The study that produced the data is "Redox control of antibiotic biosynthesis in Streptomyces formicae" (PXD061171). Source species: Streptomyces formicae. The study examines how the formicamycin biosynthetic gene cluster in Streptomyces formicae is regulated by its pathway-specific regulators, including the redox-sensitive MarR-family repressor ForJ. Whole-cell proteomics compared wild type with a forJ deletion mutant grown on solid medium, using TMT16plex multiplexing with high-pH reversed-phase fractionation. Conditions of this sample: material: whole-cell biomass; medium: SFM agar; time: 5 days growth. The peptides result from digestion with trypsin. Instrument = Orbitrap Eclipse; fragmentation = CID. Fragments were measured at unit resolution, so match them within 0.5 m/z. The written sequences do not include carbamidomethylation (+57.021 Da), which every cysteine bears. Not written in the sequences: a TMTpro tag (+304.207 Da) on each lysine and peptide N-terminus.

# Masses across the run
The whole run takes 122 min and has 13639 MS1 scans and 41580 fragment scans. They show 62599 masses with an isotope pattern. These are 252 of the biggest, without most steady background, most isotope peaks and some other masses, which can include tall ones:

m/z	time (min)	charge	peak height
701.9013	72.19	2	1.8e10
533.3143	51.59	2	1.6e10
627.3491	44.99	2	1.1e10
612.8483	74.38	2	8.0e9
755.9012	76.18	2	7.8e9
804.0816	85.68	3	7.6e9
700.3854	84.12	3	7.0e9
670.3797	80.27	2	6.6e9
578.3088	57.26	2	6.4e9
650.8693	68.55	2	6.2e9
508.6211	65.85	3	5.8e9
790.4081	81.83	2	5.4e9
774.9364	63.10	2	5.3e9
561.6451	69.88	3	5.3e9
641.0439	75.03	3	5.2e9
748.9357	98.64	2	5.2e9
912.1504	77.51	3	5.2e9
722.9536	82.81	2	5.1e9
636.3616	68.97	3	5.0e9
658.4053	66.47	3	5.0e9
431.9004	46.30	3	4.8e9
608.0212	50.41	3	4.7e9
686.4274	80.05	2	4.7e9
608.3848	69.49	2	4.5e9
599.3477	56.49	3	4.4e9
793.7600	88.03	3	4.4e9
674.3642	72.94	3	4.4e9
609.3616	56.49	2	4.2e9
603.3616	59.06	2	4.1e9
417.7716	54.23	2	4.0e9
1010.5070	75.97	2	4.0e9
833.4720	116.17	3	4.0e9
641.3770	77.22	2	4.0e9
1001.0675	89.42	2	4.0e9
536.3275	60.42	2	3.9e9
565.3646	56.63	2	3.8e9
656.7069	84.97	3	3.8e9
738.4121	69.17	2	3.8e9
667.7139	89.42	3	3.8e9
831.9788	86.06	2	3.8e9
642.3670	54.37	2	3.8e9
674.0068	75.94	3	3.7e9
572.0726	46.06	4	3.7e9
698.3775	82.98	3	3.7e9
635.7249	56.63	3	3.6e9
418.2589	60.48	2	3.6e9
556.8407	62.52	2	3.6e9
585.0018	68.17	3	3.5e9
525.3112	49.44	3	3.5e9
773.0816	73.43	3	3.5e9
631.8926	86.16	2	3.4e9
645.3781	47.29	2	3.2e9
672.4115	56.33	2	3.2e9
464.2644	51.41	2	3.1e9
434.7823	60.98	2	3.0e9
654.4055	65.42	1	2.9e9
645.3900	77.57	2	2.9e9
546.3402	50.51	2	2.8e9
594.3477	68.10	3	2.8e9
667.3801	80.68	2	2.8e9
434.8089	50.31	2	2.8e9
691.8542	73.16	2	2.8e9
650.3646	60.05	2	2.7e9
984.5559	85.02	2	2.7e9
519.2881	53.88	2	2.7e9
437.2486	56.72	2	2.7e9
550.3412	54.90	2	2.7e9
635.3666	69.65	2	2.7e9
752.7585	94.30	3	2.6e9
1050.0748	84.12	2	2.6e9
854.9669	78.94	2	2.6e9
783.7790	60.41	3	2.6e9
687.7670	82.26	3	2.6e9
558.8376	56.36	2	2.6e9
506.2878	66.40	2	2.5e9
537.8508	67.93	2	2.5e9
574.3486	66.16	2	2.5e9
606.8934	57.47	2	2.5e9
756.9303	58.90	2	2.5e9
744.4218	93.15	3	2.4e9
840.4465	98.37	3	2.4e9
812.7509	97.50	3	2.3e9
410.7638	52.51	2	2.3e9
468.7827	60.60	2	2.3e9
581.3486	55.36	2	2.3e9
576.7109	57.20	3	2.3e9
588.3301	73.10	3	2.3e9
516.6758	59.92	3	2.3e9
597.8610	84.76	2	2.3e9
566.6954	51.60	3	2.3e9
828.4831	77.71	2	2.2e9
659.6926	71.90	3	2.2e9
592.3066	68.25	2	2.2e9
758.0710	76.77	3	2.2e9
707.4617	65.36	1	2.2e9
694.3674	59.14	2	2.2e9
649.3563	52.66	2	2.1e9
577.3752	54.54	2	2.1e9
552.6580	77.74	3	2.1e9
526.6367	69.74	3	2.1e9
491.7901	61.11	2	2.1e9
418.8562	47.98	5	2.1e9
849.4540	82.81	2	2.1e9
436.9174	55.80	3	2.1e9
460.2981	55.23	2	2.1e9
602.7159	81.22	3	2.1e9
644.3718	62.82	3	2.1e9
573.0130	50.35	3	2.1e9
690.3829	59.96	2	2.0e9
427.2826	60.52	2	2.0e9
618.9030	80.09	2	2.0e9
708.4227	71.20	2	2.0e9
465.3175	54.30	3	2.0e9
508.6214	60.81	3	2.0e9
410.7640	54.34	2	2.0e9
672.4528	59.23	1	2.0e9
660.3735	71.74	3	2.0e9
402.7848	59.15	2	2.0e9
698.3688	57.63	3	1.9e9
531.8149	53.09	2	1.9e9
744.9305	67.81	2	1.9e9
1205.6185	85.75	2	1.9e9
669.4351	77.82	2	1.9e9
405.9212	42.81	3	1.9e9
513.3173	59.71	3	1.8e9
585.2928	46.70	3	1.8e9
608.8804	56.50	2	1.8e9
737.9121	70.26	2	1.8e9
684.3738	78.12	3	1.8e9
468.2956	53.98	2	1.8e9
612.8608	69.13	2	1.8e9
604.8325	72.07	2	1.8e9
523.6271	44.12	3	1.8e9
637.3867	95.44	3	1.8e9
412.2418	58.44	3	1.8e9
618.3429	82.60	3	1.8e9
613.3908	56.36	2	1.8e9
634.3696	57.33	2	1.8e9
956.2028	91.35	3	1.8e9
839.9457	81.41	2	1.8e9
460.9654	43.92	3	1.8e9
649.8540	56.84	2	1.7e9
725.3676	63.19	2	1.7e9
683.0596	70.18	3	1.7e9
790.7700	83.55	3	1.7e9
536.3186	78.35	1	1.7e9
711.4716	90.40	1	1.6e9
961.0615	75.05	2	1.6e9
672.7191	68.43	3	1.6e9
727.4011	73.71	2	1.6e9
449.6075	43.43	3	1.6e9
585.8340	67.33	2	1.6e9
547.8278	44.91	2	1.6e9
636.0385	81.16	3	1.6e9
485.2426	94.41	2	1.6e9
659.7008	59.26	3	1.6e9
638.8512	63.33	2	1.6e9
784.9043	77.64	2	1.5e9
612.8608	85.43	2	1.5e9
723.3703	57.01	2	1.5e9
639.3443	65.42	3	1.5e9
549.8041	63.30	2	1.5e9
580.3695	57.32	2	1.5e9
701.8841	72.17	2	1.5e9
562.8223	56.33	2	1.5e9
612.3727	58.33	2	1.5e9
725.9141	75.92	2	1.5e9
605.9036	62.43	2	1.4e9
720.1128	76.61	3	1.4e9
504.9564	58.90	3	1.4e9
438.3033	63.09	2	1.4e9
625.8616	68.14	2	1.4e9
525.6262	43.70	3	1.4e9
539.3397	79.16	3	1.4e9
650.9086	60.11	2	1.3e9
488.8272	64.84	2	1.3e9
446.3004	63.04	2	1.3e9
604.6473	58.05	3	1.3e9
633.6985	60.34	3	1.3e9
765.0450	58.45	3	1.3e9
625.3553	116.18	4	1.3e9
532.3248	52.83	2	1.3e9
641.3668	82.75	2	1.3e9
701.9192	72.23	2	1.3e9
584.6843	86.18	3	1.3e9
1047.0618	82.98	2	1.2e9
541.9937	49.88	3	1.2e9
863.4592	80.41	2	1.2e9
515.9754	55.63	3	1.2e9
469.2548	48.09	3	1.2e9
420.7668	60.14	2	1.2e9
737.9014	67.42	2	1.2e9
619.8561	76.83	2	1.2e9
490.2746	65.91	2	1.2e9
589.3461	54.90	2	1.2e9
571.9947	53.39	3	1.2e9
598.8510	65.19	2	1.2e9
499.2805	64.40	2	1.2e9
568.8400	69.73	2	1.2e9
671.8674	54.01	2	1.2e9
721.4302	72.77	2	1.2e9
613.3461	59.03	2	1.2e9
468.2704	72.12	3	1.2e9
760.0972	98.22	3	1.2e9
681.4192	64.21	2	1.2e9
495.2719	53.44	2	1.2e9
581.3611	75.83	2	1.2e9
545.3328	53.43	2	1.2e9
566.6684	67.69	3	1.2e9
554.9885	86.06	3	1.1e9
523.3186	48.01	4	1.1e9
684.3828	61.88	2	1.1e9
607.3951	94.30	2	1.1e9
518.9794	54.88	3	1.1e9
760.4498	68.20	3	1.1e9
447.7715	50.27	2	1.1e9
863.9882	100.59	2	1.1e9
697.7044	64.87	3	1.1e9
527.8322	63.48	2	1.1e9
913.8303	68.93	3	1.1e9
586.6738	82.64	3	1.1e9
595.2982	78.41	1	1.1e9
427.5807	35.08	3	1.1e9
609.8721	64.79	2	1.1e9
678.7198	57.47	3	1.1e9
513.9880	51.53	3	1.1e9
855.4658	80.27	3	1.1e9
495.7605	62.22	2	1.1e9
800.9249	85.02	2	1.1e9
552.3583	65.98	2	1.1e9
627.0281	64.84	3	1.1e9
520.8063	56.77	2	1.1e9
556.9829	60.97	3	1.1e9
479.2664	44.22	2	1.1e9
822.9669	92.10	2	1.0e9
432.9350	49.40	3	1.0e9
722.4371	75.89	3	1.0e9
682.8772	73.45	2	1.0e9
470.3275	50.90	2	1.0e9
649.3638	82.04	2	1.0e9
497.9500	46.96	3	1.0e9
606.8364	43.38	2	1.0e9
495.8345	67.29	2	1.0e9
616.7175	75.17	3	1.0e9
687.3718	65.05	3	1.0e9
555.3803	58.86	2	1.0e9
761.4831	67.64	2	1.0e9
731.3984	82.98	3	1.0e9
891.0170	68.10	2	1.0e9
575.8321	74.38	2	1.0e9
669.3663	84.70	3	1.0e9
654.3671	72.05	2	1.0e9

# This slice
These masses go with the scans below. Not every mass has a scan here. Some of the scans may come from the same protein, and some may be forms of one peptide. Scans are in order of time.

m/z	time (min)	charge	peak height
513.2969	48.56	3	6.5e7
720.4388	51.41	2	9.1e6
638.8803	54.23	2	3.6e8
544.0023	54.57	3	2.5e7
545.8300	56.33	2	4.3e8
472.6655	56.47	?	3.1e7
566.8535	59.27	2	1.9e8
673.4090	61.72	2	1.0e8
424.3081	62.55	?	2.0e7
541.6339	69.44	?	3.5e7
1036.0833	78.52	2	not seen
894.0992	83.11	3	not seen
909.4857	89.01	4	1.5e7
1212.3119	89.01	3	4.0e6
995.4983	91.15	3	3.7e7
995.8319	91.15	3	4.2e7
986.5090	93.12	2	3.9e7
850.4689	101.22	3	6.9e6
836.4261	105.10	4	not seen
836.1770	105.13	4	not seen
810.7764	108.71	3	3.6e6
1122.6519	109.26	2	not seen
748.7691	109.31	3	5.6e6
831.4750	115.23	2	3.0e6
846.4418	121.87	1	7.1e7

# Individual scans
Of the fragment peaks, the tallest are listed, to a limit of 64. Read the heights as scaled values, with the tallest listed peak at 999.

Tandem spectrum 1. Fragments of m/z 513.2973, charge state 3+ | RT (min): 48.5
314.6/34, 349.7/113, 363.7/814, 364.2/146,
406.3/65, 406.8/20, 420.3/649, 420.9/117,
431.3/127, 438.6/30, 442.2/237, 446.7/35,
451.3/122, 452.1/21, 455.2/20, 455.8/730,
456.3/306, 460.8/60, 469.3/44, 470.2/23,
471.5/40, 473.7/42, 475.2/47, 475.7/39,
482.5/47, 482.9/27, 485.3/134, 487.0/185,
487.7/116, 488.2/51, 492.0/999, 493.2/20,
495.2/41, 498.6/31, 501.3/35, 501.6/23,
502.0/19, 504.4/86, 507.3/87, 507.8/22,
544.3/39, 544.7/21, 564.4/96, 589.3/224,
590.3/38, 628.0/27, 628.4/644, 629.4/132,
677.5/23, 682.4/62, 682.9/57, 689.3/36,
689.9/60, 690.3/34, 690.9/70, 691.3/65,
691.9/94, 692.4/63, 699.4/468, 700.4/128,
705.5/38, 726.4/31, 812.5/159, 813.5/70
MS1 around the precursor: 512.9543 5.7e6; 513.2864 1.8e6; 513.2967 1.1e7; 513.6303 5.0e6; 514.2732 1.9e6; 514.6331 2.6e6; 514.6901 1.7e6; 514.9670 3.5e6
First choice: VGGAHLAPVQER (85%); or another sequence or form (15%)
From: Phytoene desaturase, pro-zeta-carotene producing (KY5_7135, A0A291QL15)
What each peak is:
363.7  b5++
420.3  b6++
455.8  b7++
504.4  b8++
507.3  prec-H2O+++
589.3  b4
590.3  b4 isotope
628.4  y5
629.4  y5 isotope
699.4  y6
700.4  y6 isotope
726.4  b5
812.5  y7
813.5  y7 isotope

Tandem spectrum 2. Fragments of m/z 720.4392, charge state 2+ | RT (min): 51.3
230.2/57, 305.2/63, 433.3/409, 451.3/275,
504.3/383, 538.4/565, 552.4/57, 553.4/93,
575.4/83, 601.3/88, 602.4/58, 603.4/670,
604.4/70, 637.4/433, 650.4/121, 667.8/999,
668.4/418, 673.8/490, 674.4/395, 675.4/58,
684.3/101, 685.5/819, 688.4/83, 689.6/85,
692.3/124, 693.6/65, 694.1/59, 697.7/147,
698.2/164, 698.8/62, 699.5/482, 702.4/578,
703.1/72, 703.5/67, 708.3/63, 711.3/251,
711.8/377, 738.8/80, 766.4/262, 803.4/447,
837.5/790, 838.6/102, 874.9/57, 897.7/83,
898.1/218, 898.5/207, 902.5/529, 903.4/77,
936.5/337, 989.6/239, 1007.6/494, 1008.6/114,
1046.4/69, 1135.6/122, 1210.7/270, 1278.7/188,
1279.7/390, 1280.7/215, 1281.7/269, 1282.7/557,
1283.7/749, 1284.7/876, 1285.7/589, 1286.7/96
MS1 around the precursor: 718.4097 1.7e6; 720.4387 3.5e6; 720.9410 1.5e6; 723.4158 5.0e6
First choice: QAVAEVSK (99%)
From: NAD(P)-binding domain-containing protein (KY5_6352c, A0A291QHT2)
What each peak is:
433.3  b1
451.3  y1
504.3  b2
538.4  y2
575.4  a3
603.4  b3
604.4  b3 isotope
637.4  y3
674.4  b4
675.4  b4 isotope
711.3  prec-H2O++
766.4  y4
803.4  b5
837.5  y5
838.6  y5 isotope
902.5  b6
903.4  b6 isotope
936.5  y6
989.6  b7
1007.6  y7
1008.6  y7 isotope

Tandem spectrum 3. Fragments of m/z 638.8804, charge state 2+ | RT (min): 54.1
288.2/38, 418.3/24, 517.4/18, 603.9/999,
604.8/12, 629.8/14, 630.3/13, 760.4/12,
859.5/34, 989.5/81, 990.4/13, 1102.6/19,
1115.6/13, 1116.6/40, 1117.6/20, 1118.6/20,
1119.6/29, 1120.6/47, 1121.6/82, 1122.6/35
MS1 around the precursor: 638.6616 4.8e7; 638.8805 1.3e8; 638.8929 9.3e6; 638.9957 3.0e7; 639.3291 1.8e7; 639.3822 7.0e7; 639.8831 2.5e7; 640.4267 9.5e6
First choice: LVQQSEIR (80%); or another sequence or form (20%)
From: Probable allantoicase (alc, A0A291QJ86), if the peptide is right
What each peak is:
288.2  y2
418.3  b1
517.4  b2
859.5  y7
989.5  b6
990.4  b6 isotope
1102.6  b7

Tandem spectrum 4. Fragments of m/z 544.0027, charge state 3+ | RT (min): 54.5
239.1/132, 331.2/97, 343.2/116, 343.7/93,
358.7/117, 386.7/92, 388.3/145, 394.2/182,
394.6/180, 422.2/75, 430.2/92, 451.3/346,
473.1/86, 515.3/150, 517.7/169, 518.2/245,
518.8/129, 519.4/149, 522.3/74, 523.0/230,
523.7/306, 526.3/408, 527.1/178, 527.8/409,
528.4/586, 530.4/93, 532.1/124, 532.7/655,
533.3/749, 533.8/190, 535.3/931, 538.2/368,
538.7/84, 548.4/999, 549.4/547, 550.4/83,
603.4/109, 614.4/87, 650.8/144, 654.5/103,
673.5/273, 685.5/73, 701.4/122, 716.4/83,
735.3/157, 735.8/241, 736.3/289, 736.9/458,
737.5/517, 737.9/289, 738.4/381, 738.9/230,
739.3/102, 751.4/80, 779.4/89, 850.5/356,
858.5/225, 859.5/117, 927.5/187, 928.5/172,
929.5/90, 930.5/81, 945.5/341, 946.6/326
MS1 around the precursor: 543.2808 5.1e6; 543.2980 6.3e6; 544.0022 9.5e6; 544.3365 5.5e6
First choice: VAQLAASHPK (99%)
From: Porphobilinogen deaminase (hemC, A0A291QMK0)
What each peak is:
394.2  b5++
422.2  y5++
451.3  y1
530.4  y2-H2O
538.2  prec-H2O+++
548.4  y2
603.4  b3
685.5  y3
716.4  b4
858.5  b6
859.5  b6 isotope
945.5  b7

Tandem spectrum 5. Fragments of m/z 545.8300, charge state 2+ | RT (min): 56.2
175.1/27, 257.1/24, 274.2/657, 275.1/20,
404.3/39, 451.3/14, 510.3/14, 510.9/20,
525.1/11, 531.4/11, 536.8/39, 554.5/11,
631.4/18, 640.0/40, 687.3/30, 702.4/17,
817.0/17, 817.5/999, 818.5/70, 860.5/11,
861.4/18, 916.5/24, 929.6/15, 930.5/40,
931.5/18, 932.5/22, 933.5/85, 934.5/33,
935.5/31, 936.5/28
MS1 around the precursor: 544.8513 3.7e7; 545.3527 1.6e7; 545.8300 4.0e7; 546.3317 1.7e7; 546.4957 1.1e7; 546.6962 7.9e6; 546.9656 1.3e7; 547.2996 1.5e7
First choice: VGGIADVR (98%)
From: DNA gyrase subunit A (gyrA, A0A291QC50)
What each peak is:
175.1  y1
257.1  y2-NH3
274.2  y2
404.3  b1
536.8  prec-H2O++
687.3  y7
702.4  b5
817.5  b6
818.5  b6 isotope
916.5  b7

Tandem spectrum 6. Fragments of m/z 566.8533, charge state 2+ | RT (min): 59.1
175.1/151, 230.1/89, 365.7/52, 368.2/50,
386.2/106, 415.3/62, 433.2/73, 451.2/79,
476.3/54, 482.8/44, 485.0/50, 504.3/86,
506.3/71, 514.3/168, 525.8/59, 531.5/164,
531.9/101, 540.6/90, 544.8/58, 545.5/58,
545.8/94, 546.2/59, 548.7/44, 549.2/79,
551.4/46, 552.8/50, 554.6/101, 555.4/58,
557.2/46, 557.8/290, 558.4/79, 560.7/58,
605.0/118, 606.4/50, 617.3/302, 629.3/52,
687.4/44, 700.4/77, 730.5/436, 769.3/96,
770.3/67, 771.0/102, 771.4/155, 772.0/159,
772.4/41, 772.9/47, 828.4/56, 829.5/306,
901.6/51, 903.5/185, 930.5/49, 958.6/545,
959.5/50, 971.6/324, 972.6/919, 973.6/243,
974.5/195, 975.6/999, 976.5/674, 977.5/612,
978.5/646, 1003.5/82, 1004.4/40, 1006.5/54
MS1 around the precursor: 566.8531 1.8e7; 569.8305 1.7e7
First choice: GAALIVER (99%)
From: Endonuclease/exonuclease/phosphatase domain-containing protein (KY5_0895, A0A291Q320)
What each peak is:
175.1  y1
386.2  y3-NH3 or y7++
415.3  b2-H2O
433.2  b2
476.3  a3
504.3  b3
557.8  prec-H2O++
617.3  b4
629.3  y5
700.4  y6
730.5  b5
771.4  y7
829.5  b6
958.6  b7
959.5  b7 isotope

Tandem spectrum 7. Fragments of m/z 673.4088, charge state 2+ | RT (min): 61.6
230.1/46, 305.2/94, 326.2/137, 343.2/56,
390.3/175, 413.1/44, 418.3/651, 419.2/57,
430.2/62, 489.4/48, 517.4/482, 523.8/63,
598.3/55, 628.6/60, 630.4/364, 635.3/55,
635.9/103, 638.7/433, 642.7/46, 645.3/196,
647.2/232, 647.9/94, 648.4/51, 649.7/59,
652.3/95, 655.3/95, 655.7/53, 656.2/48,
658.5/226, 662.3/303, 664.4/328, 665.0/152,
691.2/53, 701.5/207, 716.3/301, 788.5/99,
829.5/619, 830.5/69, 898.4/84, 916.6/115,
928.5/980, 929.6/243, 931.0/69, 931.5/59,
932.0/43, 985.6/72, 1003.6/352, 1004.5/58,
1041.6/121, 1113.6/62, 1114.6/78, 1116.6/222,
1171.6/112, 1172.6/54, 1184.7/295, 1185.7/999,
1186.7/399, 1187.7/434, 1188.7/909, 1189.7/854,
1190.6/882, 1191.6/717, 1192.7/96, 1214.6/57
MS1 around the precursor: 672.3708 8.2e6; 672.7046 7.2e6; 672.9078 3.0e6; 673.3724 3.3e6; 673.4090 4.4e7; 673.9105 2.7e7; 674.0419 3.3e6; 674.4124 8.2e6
First choice: LVLASQSPAR (99%)
From: Nucleoside triphosphate pyrophosphatase (KY5_5059c, A0A291QEY5)
What each peak is:
326.2  y3-NH3
343.2  y3
390.3  a1
413.1  y4-NH3
418.3  b1
419.2  b1 isotope
430.2  y4
489.4  a2
517.4  b2
630.4  b3
645.3  y6
664.4  prec-H2O++
701.5  b4
716.3  y7
788.5  b5
829.5  y8
830.5  y8 isotope
916.6  b6
928.5  y9
929.6  y9 isotope
985.6  b7-H2O
1003.6  b7
1004.5  b7 isotope
1171.6  b9
1172.6  b9 isotope

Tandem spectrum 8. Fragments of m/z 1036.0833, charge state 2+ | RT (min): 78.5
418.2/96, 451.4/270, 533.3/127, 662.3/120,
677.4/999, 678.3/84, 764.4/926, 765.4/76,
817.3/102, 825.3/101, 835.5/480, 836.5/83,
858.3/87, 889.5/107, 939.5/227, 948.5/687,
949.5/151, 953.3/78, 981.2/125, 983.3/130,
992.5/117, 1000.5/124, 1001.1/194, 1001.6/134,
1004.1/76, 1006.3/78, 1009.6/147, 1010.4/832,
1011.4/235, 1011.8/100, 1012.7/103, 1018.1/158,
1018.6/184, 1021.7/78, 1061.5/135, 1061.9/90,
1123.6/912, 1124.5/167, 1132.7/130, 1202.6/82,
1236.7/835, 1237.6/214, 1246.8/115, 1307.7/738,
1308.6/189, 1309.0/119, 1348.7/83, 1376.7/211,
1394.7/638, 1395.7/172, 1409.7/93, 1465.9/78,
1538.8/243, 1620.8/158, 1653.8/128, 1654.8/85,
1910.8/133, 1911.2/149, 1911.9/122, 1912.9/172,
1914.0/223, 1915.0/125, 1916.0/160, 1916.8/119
First choice: IDEYNAILASPEK (99%)
From: DNA gyrase subunit A (gyrA, A0A291QC50)
What each peak is:
418.2  b1
451.4  y1
533.3  b2
662.3  b3
677.4  y3
678.3  y3 isotope
764.4  y4
765.4  y4 isotope
825.3  b4
835.5  y5
836.5  y5 isotope
939.5  b5
948.5  y6
949.5  y6 isotope
992.5  b6-H2O
1010.4  b6
1011.4  b6 isotope
1123.6  b7
1124.5  b7 isotope
1132.7  y8
1236.7  b8
1237.6  b8 isotope
1246.8  y9
1307.7  b9
1308.6  b9 isotope
1376.7  b10-H2O
1394.7  b10
1395.7  b10 isotope
1409.7  y10
1538.8  y11
1620.8  b12
1653.8  y12
1654.8  y12 isotope

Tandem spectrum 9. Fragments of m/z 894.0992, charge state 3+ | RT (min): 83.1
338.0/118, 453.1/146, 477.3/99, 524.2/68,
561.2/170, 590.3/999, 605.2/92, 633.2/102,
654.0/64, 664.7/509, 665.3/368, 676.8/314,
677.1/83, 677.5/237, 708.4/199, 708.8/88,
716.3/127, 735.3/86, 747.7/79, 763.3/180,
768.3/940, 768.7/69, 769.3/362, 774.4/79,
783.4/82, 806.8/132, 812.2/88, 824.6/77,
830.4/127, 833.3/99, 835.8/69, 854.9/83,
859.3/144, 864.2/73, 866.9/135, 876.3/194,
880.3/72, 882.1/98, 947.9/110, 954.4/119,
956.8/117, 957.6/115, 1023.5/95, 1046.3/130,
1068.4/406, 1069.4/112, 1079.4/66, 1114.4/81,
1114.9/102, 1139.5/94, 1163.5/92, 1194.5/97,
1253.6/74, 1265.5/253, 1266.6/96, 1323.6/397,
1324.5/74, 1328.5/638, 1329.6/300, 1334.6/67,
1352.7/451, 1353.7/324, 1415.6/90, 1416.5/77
First choice: TAIPSFTGDASPYGGGEPFADYR (99%)
From: Probable allantoicase (alc, A0A291QJ86)
What each peak is:
338.0  y2
453.1  y3
477.3  b2
524.2  y4
590.3  b3
664.7  y12++
676.8  b11++
708.4  y13++
768.3  y6
774.4  b5
806.8  b13++
830.4  y16++
854.9  b15-H2O++
864.2  b15++
947.9  b17-H2O++
954.4  y8
956.8  b17++
1046.3  y20++
1068.4  y10
1069.4  y10 isotope
1114.9  b20++
1194.5  b9
1253.6  b22++
1265.5  b10
1266.6  b10 isotope
1328.5  y12
1329.6  y12 isotope
1334.6  b11-H2O
1352.7  b11
1353.7  b11 isotope
1415.6  y13
1416.5  y13 isotope

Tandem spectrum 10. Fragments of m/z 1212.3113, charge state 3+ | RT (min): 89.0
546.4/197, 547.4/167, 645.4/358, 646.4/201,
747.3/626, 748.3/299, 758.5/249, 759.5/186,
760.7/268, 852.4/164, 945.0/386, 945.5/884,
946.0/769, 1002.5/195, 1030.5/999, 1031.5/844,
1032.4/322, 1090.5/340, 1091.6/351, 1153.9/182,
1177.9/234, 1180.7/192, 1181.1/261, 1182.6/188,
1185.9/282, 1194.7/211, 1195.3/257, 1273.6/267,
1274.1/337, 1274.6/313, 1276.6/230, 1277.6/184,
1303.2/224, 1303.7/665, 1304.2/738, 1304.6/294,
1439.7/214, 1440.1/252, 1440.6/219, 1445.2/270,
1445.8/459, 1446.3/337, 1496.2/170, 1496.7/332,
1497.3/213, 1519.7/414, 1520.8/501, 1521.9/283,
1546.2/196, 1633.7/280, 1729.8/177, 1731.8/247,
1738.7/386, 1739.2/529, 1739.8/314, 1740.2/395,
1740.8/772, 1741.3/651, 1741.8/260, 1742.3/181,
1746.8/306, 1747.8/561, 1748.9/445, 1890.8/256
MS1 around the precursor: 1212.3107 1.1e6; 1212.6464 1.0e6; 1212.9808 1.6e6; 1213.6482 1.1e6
First choice: GALVIGCDSVLELDGQALGKPADAEEATAR (90%)
From: Nucleoside triphosphate pyrophosphatase (KY5_5059c, A0A291QEY5)
What each peak is:
546.4  b3
645.4  b4
646.4  b4 isotope
747.3  y7
748.3  y7 isotope
758.5  b5
852.4  y14++
945.5  y16++
1002.5  y17++ or b17++
1030.5  y10
1090.5  b8
1273.6  y22++
1276.6  b10
1277.6  b10 isotope
1303.7  b20++
1439.7  y25++
1445.2  b23++
1496.2  y26++
1519.7  y12
1746.8  b14

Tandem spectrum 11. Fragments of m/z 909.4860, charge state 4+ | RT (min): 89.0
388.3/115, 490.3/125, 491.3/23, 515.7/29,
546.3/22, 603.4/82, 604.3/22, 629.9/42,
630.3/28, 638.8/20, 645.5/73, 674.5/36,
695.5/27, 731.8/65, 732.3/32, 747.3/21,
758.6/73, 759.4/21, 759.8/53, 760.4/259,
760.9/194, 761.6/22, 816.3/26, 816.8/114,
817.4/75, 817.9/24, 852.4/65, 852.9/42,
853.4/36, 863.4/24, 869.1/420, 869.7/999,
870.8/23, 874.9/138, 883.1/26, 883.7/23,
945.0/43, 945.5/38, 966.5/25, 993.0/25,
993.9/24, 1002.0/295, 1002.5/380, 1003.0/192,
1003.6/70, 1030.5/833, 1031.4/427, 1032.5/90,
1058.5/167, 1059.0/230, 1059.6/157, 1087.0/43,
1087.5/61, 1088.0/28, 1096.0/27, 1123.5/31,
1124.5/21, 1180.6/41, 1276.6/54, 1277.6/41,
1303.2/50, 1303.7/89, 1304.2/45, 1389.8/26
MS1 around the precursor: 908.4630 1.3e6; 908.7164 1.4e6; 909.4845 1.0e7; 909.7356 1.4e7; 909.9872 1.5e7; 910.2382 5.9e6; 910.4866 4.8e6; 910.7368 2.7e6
The same neutral mass as scan 10, at another charge and at about the same time. Shared peaks include that scan's b3, b4, b5, b10, b20++, y7 and y10.
First choice: GALVIGCDSVLELDGQALGKPADAEEATAR (90%)
From: Nucleoside triphosphate pyrophosphatase (KY5_5059c, A0A291QEY5)
What each peak is:
546.3  b3
645.5  b4
747.3  y7
758.6  b5
759.4  b5 isotope
760.4  y12++ or b12++
816.8  y13++ or b13++
945.0  y16++
1002.0  b17++
1030.5  y10
1031.4  y10 isotope
1058.5  b18++
1276.6  b10
1277.6  b10 isotope
1303.7  b20++
1389.8  b11

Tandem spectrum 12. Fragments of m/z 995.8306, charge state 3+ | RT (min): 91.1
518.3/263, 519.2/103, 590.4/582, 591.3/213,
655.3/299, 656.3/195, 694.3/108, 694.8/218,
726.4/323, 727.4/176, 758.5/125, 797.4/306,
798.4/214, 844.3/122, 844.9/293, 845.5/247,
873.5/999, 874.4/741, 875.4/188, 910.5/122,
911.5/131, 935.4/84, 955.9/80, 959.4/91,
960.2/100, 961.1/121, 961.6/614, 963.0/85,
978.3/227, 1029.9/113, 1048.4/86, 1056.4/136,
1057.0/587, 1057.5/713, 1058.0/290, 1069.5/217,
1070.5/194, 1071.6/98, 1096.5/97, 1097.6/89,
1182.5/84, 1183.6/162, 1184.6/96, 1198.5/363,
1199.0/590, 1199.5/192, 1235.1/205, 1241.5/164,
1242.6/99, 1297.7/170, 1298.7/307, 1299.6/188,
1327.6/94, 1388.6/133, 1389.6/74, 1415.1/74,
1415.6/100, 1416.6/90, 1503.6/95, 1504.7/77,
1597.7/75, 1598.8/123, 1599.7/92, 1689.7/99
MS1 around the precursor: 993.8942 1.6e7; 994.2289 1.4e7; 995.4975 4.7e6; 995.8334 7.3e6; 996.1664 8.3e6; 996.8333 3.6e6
First choice: GLDPADPVLDGQDFGSWLAAHGQ[+0.9840]SAR (65%); or another sequence or form (35%)
From: Phytoene desaturase, pro-zeta-carotene producing (KY5_7135, A0A291QL15), if the peptide is right
What each peak is:
519.2  y5
590.4  b3
591.3  b3 isotope
656.3  y6
694.8  y13++
727.4  y7
758.5  b5
798.4  y8
844.9  y16++
873.5  b6
911.5  y9
959.4  y18++
1057.5  y20++
1069.5  b8
1097.6  y10
1182.5  b9
1184.6  y11
1199.0  y23++
1241.5  y12
1242.6  y12 isotope
1297.7  b10
1327.6  b23++
1388.6  y13
1389.6  y13 isotope
1503.6  y14
1504.7  y14 isotope
1597.7  b13

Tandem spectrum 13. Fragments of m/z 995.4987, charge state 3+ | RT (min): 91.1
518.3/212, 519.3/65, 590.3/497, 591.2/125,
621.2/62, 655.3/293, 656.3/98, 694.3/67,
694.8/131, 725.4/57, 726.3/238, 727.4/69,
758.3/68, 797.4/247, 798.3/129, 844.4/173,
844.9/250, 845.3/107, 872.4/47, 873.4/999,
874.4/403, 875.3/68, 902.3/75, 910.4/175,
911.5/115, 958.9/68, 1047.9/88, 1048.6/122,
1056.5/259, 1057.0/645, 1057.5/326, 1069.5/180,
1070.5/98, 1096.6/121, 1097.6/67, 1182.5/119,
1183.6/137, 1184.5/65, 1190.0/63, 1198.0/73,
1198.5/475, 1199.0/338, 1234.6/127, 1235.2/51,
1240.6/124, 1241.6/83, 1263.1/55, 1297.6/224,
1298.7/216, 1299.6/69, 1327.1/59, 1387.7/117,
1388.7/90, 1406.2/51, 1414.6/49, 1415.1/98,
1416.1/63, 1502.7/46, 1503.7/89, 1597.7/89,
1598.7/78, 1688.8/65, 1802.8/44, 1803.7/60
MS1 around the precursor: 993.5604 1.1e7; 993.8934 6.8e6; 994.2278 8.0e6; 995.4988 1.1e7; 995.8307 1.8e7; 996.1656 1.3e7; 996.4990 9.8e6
First choice: GLDPADPVLDGQDFGSWLAAHGQSAR (99%)
From: Phytoene desaturase, pro-zeta-carotene producing (KY5_7135, A0A291QL15)
What each peak is:
518.3  y5
519.3  y5 isotope
590.3  b3
591.2  b3 isotope
655.3  y6
656.3  y6 isotope
694.8  y13++
726.3  y7
727.4  y7 isotope
758.3  b5
797.4  y8
798.3  y8 isotope
844.9  y16++
873.4  b6
874.4  b6 isotope
910.4  y9
911.5  y9 isotope
958.9  y18++
1047.9  y20-NH3++ or y20-H2O++
1057.0  y20++
1069.5  b8
1070.5  b8 isotope
1096.6  y10
1097.6  y10 isotope
1182.5  b9
1183.6  y11
1184.5  y11 isotope
1198.5  y23++
1234.6  b21++
1240.6  y12
1241.6  y12 isotope
1263.1  b22++
1297.6  b10
1298.7  b10 isotope
1327.1  b23++
1387.7  y13
1388.7  y13 isotope
1406.2  b25++
1502.7  y14
1597.7  b13
1598.7  b13 isotope
1802.8  y17
1803.7  y17 isotope

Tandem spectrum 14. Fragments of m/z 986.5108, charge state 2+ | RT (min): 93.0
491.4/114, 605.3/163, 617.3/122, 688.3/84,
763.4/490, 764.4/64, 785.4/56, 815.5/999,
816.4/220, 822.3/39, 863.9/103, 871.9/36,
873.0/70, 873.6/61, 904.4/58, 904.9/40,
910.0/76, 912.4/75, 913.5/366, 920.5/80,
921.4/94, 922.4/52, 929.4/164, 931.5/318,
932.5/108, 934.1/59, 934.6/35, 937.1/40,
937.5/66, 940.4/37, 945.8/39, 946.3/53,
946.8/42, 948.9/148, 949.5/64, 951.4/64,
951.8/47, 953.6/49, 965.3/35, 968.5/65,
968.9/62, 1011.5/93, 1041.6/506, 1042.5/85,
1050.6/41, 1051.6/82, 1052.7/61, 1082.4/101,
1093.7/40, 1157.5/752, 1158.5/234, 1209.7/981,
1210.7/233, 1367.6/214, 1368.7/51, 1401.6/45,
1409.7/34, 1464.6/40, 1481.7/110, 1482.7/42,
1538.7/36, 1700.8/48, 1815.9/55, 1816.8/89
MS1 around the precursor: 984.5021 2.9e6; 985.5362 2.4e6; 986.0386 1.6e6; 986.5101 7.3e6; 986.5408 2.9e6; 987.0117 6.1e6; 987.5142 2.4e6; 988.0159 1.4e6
First choice: WNPLPEPAPGTDFVAG (90%)
From: Homogentisate 1,2-dioxygenase (hmgA, A0A291Q4I3)
What each peak is:
491.4  b1
605.3  b2
763.4  y8
764.4  y8 isotope
815.5  b4
912.4  b5
931.5  y10
932.5  y10 isotope
1041.6  b6
1157.5  y12
1158.5  y12 isotope
1209.7  b8
1210.7  b8 isotope
1367.6  y14
1368.7  y14 isotope
1481.7  y15
1482.7  y15 isotope

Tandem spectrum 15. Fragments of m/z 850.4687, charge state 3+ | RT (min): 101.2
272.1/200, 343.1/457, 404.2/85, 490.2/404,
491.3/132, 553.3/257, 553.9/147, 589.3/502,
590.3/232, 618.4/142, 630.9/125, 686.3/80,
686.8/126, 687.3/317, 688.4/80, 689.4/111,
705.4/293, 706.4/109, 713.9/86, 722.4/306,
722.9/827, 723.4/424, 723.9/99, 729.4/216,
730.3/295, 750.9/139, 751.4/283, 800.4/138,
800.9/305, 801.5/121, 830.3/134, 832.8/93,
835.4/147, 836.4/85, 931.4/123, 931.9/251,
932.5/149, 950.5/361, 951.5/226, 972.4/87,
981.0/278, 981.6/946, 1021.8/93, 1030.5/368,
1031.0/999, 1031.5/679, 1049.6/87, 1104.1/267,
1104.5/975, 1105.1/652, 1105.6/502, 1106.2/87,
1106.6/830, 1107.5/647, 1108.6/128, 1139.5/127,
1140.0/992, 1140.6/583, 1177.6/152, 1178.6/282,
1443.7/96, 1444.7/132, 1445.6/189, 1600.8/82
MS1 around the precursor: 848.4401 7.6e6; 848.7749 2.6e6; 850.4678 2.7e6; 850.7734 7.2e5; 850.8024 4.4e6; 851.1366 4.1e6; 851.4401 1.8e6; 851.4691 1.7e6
First choice: VLTSPSDTPGLAGVDFVVFAPR (99%)
From: Homogentisate 1,2-dioxygenase (hmgA, A0A291Q4I3)
What each peak is:
272.1  y2
343.1  y3
404.2  b1
490.2  y4
491.3  y4 isotope
553.9  y10++
589.3  y5
590.3  y5 isotope
618.4  b3
687.3  b11++
688.4  y6
705.4  b4
706.4  b4 isotope
722.4  b12++
723.4  y14++
750.9  b13++
800.9  b14++
835.4  y7
836.4  y7 isotope
931.9  b16++
932.5  y8-H2O
950.5  y8
951.5  y8 isotope
981.0  b17++
1031.0  b18++
1031.5  y9-H2O
1049.6  y9
1104.5  b19++
1106.6  y10
1107.5  y10 isotope
1140.0  b20++
1177.6  y11
1443.7  b12
1444.7  y14

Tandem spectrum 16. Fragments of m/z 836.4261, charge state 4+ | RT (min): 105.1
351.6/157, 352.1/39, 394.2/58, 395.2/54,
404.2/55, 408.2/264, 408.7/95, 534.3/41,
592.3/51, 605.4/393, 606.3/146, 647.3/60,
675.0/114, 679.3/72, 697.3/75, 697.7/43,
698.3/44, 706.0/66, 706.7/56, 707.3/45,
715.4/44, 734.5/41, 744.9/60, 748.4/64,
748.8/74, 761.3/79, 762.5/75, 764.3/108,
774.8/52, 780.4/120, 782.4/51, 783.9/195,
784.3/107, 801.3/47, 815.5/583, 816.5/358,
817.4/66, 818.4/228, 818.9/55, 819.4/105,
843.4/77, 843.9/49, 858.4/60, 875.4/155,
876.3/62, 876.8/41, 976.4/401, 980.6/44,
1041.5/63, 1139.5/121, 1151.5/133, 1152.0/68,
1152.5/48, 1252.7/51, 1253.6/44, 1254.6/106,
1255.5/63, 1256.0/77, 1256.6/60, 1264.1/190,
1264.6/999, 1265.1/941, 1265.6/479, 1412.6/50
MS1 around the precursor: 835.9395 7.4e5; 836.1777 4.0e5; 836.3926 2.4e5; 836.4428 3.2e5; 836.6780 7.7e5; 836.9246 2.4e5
First choice: WNPLPEPAPGTDFVAGLWTLGGNGDATQR with an M+1 precursor (85%); or another sequence or form (15%)
From: Homogentisate 1,2-dioxygenase (hmgA, A0A291Q4I3)
What each peak is:
351.6  b3++
404.2  y3
408.2  b4++
605.4  b2
606.3  b2 isotope
647.3  y6
761.3  y7
801.3  y8-NH3
815.5  b4
816.5  b4 isotope
818.4  y8
858.4  y9-NH3
875.4  y9
876.3  y9 isotope
1041.5  b6
1151.5  y23++
1264.6  y25++

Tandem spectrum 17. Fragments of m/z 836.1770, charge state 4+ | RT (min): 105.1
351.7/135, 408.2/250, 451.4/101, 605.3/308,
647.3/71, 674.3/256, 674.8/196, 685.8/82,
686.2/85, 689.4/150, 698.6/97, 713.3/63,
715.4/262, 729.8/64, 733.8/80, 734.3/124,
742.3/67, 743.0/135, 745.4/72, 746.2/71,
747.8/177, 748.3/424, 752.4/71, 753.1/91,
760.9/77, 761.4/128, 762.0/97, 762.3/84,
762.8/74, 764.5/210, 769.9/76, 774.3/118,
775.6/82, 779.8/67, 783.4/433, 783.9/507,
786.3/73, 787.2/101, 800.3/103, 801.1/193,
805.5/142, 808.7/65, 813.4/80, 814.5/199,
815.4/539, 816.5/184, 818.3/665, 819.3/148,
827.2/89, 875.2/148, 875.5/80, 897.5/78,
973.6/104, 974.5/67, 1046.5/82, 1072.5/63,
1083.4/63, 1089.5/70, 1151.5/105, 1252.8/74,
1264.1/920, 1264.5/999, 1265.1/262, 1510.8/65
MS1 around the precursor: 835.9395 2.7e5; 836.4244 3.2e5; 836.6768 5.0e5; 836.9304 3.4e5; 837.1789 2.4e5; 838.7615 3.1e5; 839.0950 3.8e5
First choice: WNPLPEPAPGTDFVAGLWTLGGNGDATQR (90%)
From: Homogentisate 1,2-dioxygenase (hmgA, A0A291Q4I3)
What each peak is:
351.7  b3++
408.2  b4++
605.3  b2
647.3  y6
674.3  a3
761.4  y7
800.3  y8-H2O
808.7  y16++
815.4  b4
816.5  b4 isotope
818.3  y8
819.3  y8 isotope
875.2  y9
1072.5  y11-NH3
1089.5  y11
1151.5  y23++
1264.5  y25++

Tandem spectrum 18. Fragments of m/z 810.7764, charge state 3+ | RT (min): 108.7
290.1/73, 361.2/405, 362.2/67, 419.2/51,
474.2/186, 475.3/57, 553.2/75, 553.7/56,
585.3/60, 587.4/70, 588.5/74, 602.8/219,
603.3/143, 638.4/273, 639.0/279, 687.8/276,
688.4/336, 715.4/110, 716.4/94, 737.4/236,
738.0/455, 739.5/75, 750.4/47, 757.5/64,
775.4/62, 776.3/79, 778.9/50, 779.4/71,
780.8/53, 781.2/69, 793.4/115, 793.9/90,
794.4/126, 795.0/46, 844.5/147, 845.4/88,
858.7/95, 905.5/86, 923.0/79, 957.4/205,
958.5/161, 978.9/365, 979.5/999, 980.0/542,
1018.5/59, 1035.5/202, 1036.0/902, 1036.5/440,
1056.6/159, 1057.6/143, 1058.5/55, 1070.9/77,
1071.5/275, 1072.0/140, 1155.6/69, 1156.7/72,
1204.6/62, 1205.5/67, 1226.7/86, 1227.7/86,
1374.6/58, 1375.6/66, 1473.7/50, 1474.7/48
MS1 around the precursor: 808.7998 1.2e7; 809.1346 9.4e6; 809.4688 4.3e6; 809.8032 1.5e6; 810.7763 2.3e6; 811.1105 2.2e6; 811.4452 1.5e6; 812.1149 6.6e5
First choice: TVANNEDGVAVVIEQILADR (90%)
From: HMP-PP hydrolase (Pyridoxal phosphatase) Cof (KY5_3998, A0A291QBY7)
What each peak is:
290.1  y2
361.2  y3
362.2  y3 isotope
474.2  y4
475.3  y4 isotope
587.4  y5
602.8  b9++
638.4  b10++
687.8  b11++
715.4  y6
737.4  b12++
794.4  b13++
844.5  y7
845.4  y7 isotope
858.7  b14++
905.5  a6
957.4  y8
979.5  b16++
1036.0  b17++
1056.6  y9
1071.5  b18++
1155.6  y10
1204.6  b9
1226.7  y11
1374.6  b11
1473.7  b12
1474.7  b12 isotope

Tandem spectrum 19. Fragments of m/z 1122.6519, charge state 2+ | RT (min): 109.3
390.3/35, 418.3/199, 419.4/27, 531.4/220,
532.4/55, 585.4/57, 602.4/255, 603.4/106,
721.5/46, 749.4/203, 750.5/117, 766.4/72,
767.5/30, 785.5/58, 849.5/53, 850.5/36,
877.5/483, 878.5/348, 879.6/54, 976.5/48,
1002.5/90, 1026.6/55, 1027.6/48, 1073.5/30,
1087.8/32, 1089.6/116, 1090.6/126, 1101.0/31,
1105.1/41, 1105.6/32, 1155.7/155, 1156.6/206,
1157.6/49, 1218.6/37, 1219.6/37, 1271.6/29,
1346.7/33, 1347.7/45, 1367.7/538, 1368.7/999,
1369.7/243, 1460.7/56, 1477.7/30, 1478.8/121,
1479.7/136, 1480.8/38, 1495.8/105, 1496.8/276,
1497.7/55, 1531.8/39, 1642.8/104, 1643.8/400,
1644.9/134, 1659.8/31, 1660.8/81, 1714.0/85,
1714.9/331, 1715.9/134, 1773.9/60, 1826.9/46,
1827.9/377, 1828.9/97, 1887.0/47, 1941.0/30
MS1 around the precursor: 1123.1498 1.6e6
First choice: LLAFQPDEQIAEILAIR (99%)
From: DNA gyrase subunit A (gyrA, A0A291QC50)
What each peak is:
390.3  a1
418.3  b1
419.4  b1 isotope
531.4  b2
532.4  b2 isotope
585.4  y5
602.4  b3
603.4  b3 isotope
721.5  a4
749.4  b4
750.5  b4 isotope
785.5  y7
849.5  a5
877.5  b5
878.5  b5 isotope
1026.6  y9
1089.6  b7
1155.7  y10
1218.6  b8
1346.7  b9
1367.7  y12
1477.7  y13-H2O
1478.8  y13-NH3
1479.7  y13-NH3 isotope
1495.8  y13
1642.8  y14 or b12-NH3
1659.8  b12
1714.0  y15
1826.9  y16

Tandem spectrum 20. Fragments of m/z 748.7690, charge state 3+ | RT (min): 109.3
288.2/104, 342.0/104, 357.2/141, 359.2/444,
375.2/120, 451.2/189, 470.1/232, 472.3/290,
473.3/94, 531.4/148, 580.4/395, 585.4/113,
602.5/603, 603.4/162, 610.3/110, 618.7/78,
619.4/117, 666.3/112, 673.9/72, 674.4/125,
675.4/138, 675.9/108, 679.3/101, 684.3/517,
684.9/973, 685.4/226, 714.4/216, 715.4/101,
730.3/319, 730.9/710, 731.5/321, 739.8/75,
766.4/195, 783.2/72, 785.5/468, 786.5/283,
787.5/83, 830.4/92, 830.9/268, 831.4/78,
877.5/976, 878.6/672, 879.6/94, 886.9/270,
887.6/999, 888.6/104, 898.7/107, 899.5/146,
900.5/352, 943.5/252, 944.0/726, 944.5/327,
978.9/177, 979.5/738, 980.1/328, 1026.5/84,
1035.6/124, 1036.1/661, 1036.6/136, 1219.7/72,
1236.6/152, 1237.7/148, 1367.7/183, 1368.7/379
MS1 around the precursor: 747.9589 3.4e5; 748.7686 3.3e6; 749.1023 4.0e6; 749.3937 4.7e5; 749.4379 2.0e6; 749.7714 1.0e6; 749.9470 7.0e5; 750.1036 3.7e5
The same neutral mass as scan 19, at another charge and at about the same time. Shared peaks include scan 19's b2, b3, b5, y5, y7 and y12.
First choice: LLAFQPDEQIAEILAIR (99%)
From: DNA gyrase subunit A (gyrA, A0A291QC50)
What each peak is:
288.2  y2
359.2  y3
472.3  y4
473.3  y4 isotope
531.4  b2
585.4  y5
602.5  b3
603.4  b3 isotope
610.3  b8++
673.9  b9++
675.4  y12-H2O++
684.3  y12++
714.4  y6
715.4  y6 isotope
730.9  b10++
731.5  b4-H2O
766.4  b11++
785.5  y7
786.5  y7 isotope
830.9  b12++
877.5  b5
878.6  b5 isotope
886.9  b13++
898.7  y8
944.0  b14++
979.5  b15++
1026.5  y9 or b16-H2O++
1035.6  b16++
1367.7  y12

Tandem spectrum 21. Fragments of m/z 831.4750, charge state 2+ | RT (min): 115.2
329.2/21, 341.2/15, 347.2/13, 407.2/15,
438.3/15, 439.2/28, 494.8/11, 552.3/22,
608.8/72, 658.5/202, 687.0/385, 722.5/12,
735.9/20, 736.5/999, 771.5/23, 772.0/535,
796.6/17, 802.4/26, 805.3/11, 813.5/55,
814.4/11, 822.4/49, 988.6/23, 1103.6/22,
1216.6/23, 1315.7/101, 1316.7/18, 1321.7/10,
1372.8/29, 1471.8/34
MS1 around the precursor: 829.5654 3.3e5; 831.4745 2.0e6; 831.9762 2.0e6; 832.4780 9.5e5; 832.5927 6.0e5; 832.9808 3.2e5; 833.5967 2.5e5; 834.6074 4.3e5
First choice: AIEALWDLVGVAT (90%)
From: Phytoene desaturase, pro-zeta-carotene producing (KY5_7135, A0A291QL15)
What each peak is:
329.2  y4-H2O
347.2  y4
658.5  b9++
802.4  b5
822.4  prec-H2O++
988.6  b6
1103.6  b7
1216.6  b8
1315.7  b9
1316.7  b9 isotope
1372.8  b10
1471.8  b11

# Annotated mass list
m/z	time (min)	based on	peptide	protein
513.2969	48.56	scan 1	VGGAHLAPVQER	Phytoene desaturase, pro-zeta-carotene producing (A0A291QL15)
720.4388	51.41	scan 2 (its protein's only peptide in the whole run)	QAVAEVSK	NAD(P)-binding domain-containing protein (A0A291QHT2) (rests on one peptide)
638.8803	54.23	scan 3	LVQQSEIR (uncertain)	alc, if the peptide is right
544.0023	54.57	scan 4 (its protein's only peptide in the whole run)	VAQLAASHPK	hemC (rests on one peptide)
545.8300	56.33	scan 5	VGGIADVR	gyrA
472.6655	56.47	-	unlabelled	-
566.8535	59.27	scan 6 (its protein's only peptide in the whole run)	GAALIVER	Endonuclease/exonuclease/phosphatase domain-containing protein (A0A291Q320) (rests on one peptide)
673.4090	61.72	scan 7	LVLASQSPAR	Nucleoside triphosphate pyrophosphatase (A0A291QEY5)
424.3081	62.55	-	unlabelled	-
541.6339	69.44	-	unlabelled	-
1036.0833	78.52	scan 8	IDEYNAILASPEK	gyrA
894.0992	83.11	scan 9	TAIPSFTGDASPYGGGEPFADYR	alc
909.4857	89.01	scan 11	GALVIGCDSVLELDGQALGKPADAEEATAR	Nucleoside triphosphate pyrophosphatase (A0A291QEY5)
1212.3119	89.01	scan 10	GALVIGCDSVLELDGQALGKPADAEEATAR	Nucleoside triphosphate pyrophosphatase (A0A291QEY5)
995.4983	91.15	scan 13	GLDPADPVLDGQDFGSWLAAHGQSAR	Phytoene desaturase, pro-zeta-carotene producing (A0A291QL15)
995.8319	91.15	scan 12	GLDPADPVLDGQDFGSWLAAHGQ[+0.9840]SAR (uncertain)	Phytoene desaturase, pro-zeta-carotene producing (A0A291QL15), if the peptide is right
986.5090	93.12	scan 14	WNPLPEPAPGTDFVAG	hmgA
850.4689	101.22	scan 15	VLTSPSDTPGLAGVDFVVFAPR	hmgA
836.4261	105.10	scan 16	WNPLPEPAPGTDFVAGLWTLGGNGDATQR with an M+1 precursor	hmgA
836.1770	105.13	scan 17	WNPLPEPAPGTDFVAGLWTLGGNGDATQR	hmgA
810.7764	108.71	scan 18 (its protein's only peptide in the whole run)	TVANNEDGVAVVIEQILADR	HMP-PP hydrolase (Pyridoxal phosphatase) Cof (A0A291QBY7) (rests on one peptide)
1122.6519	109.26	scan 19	LLAFQPDEQIAEILAIR	gyrA
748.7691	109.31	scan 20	LLAFQPDEQIAEILAIR	gyrA
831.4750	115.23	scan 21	AIEALWDLVGVAT	Phytoene desaturase, pro-zeta-carotene producing (A0A291QL15)
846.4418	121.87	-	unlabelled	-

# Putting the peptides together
- Scans 1, 13 and 21: 3 peptides of Phytoene desaturase, pro-zeta-carotene producing (KY5_7135, A0A291QL15). These scans cover residues 91-102 and 156-194 of its 474 residues. Scan 12 may belong here too.
- Scans 5, 8, 19 and 20: 3 peptides of DNA gyrase subunit A (gyrA, A0A291QC50). These scans cover residues 303-310, 469-481 and 606-622 of its 867 residues.
- Scans 7, 10 and 11: 2 peptides of Nucleoside triphosphate pyrophosphatase (KY5_5059c, A0A291QEY5). These scans cover residues 8-17 and 68-97 of its 201 residues.
- Scans 14, 15, 16 and 17: 3 peptides of Homogentisate 1,2-dioxygenase (hmgA, A0A291Q4I3). These scans cover residues 108-136 and 307-328 of its 441 residues.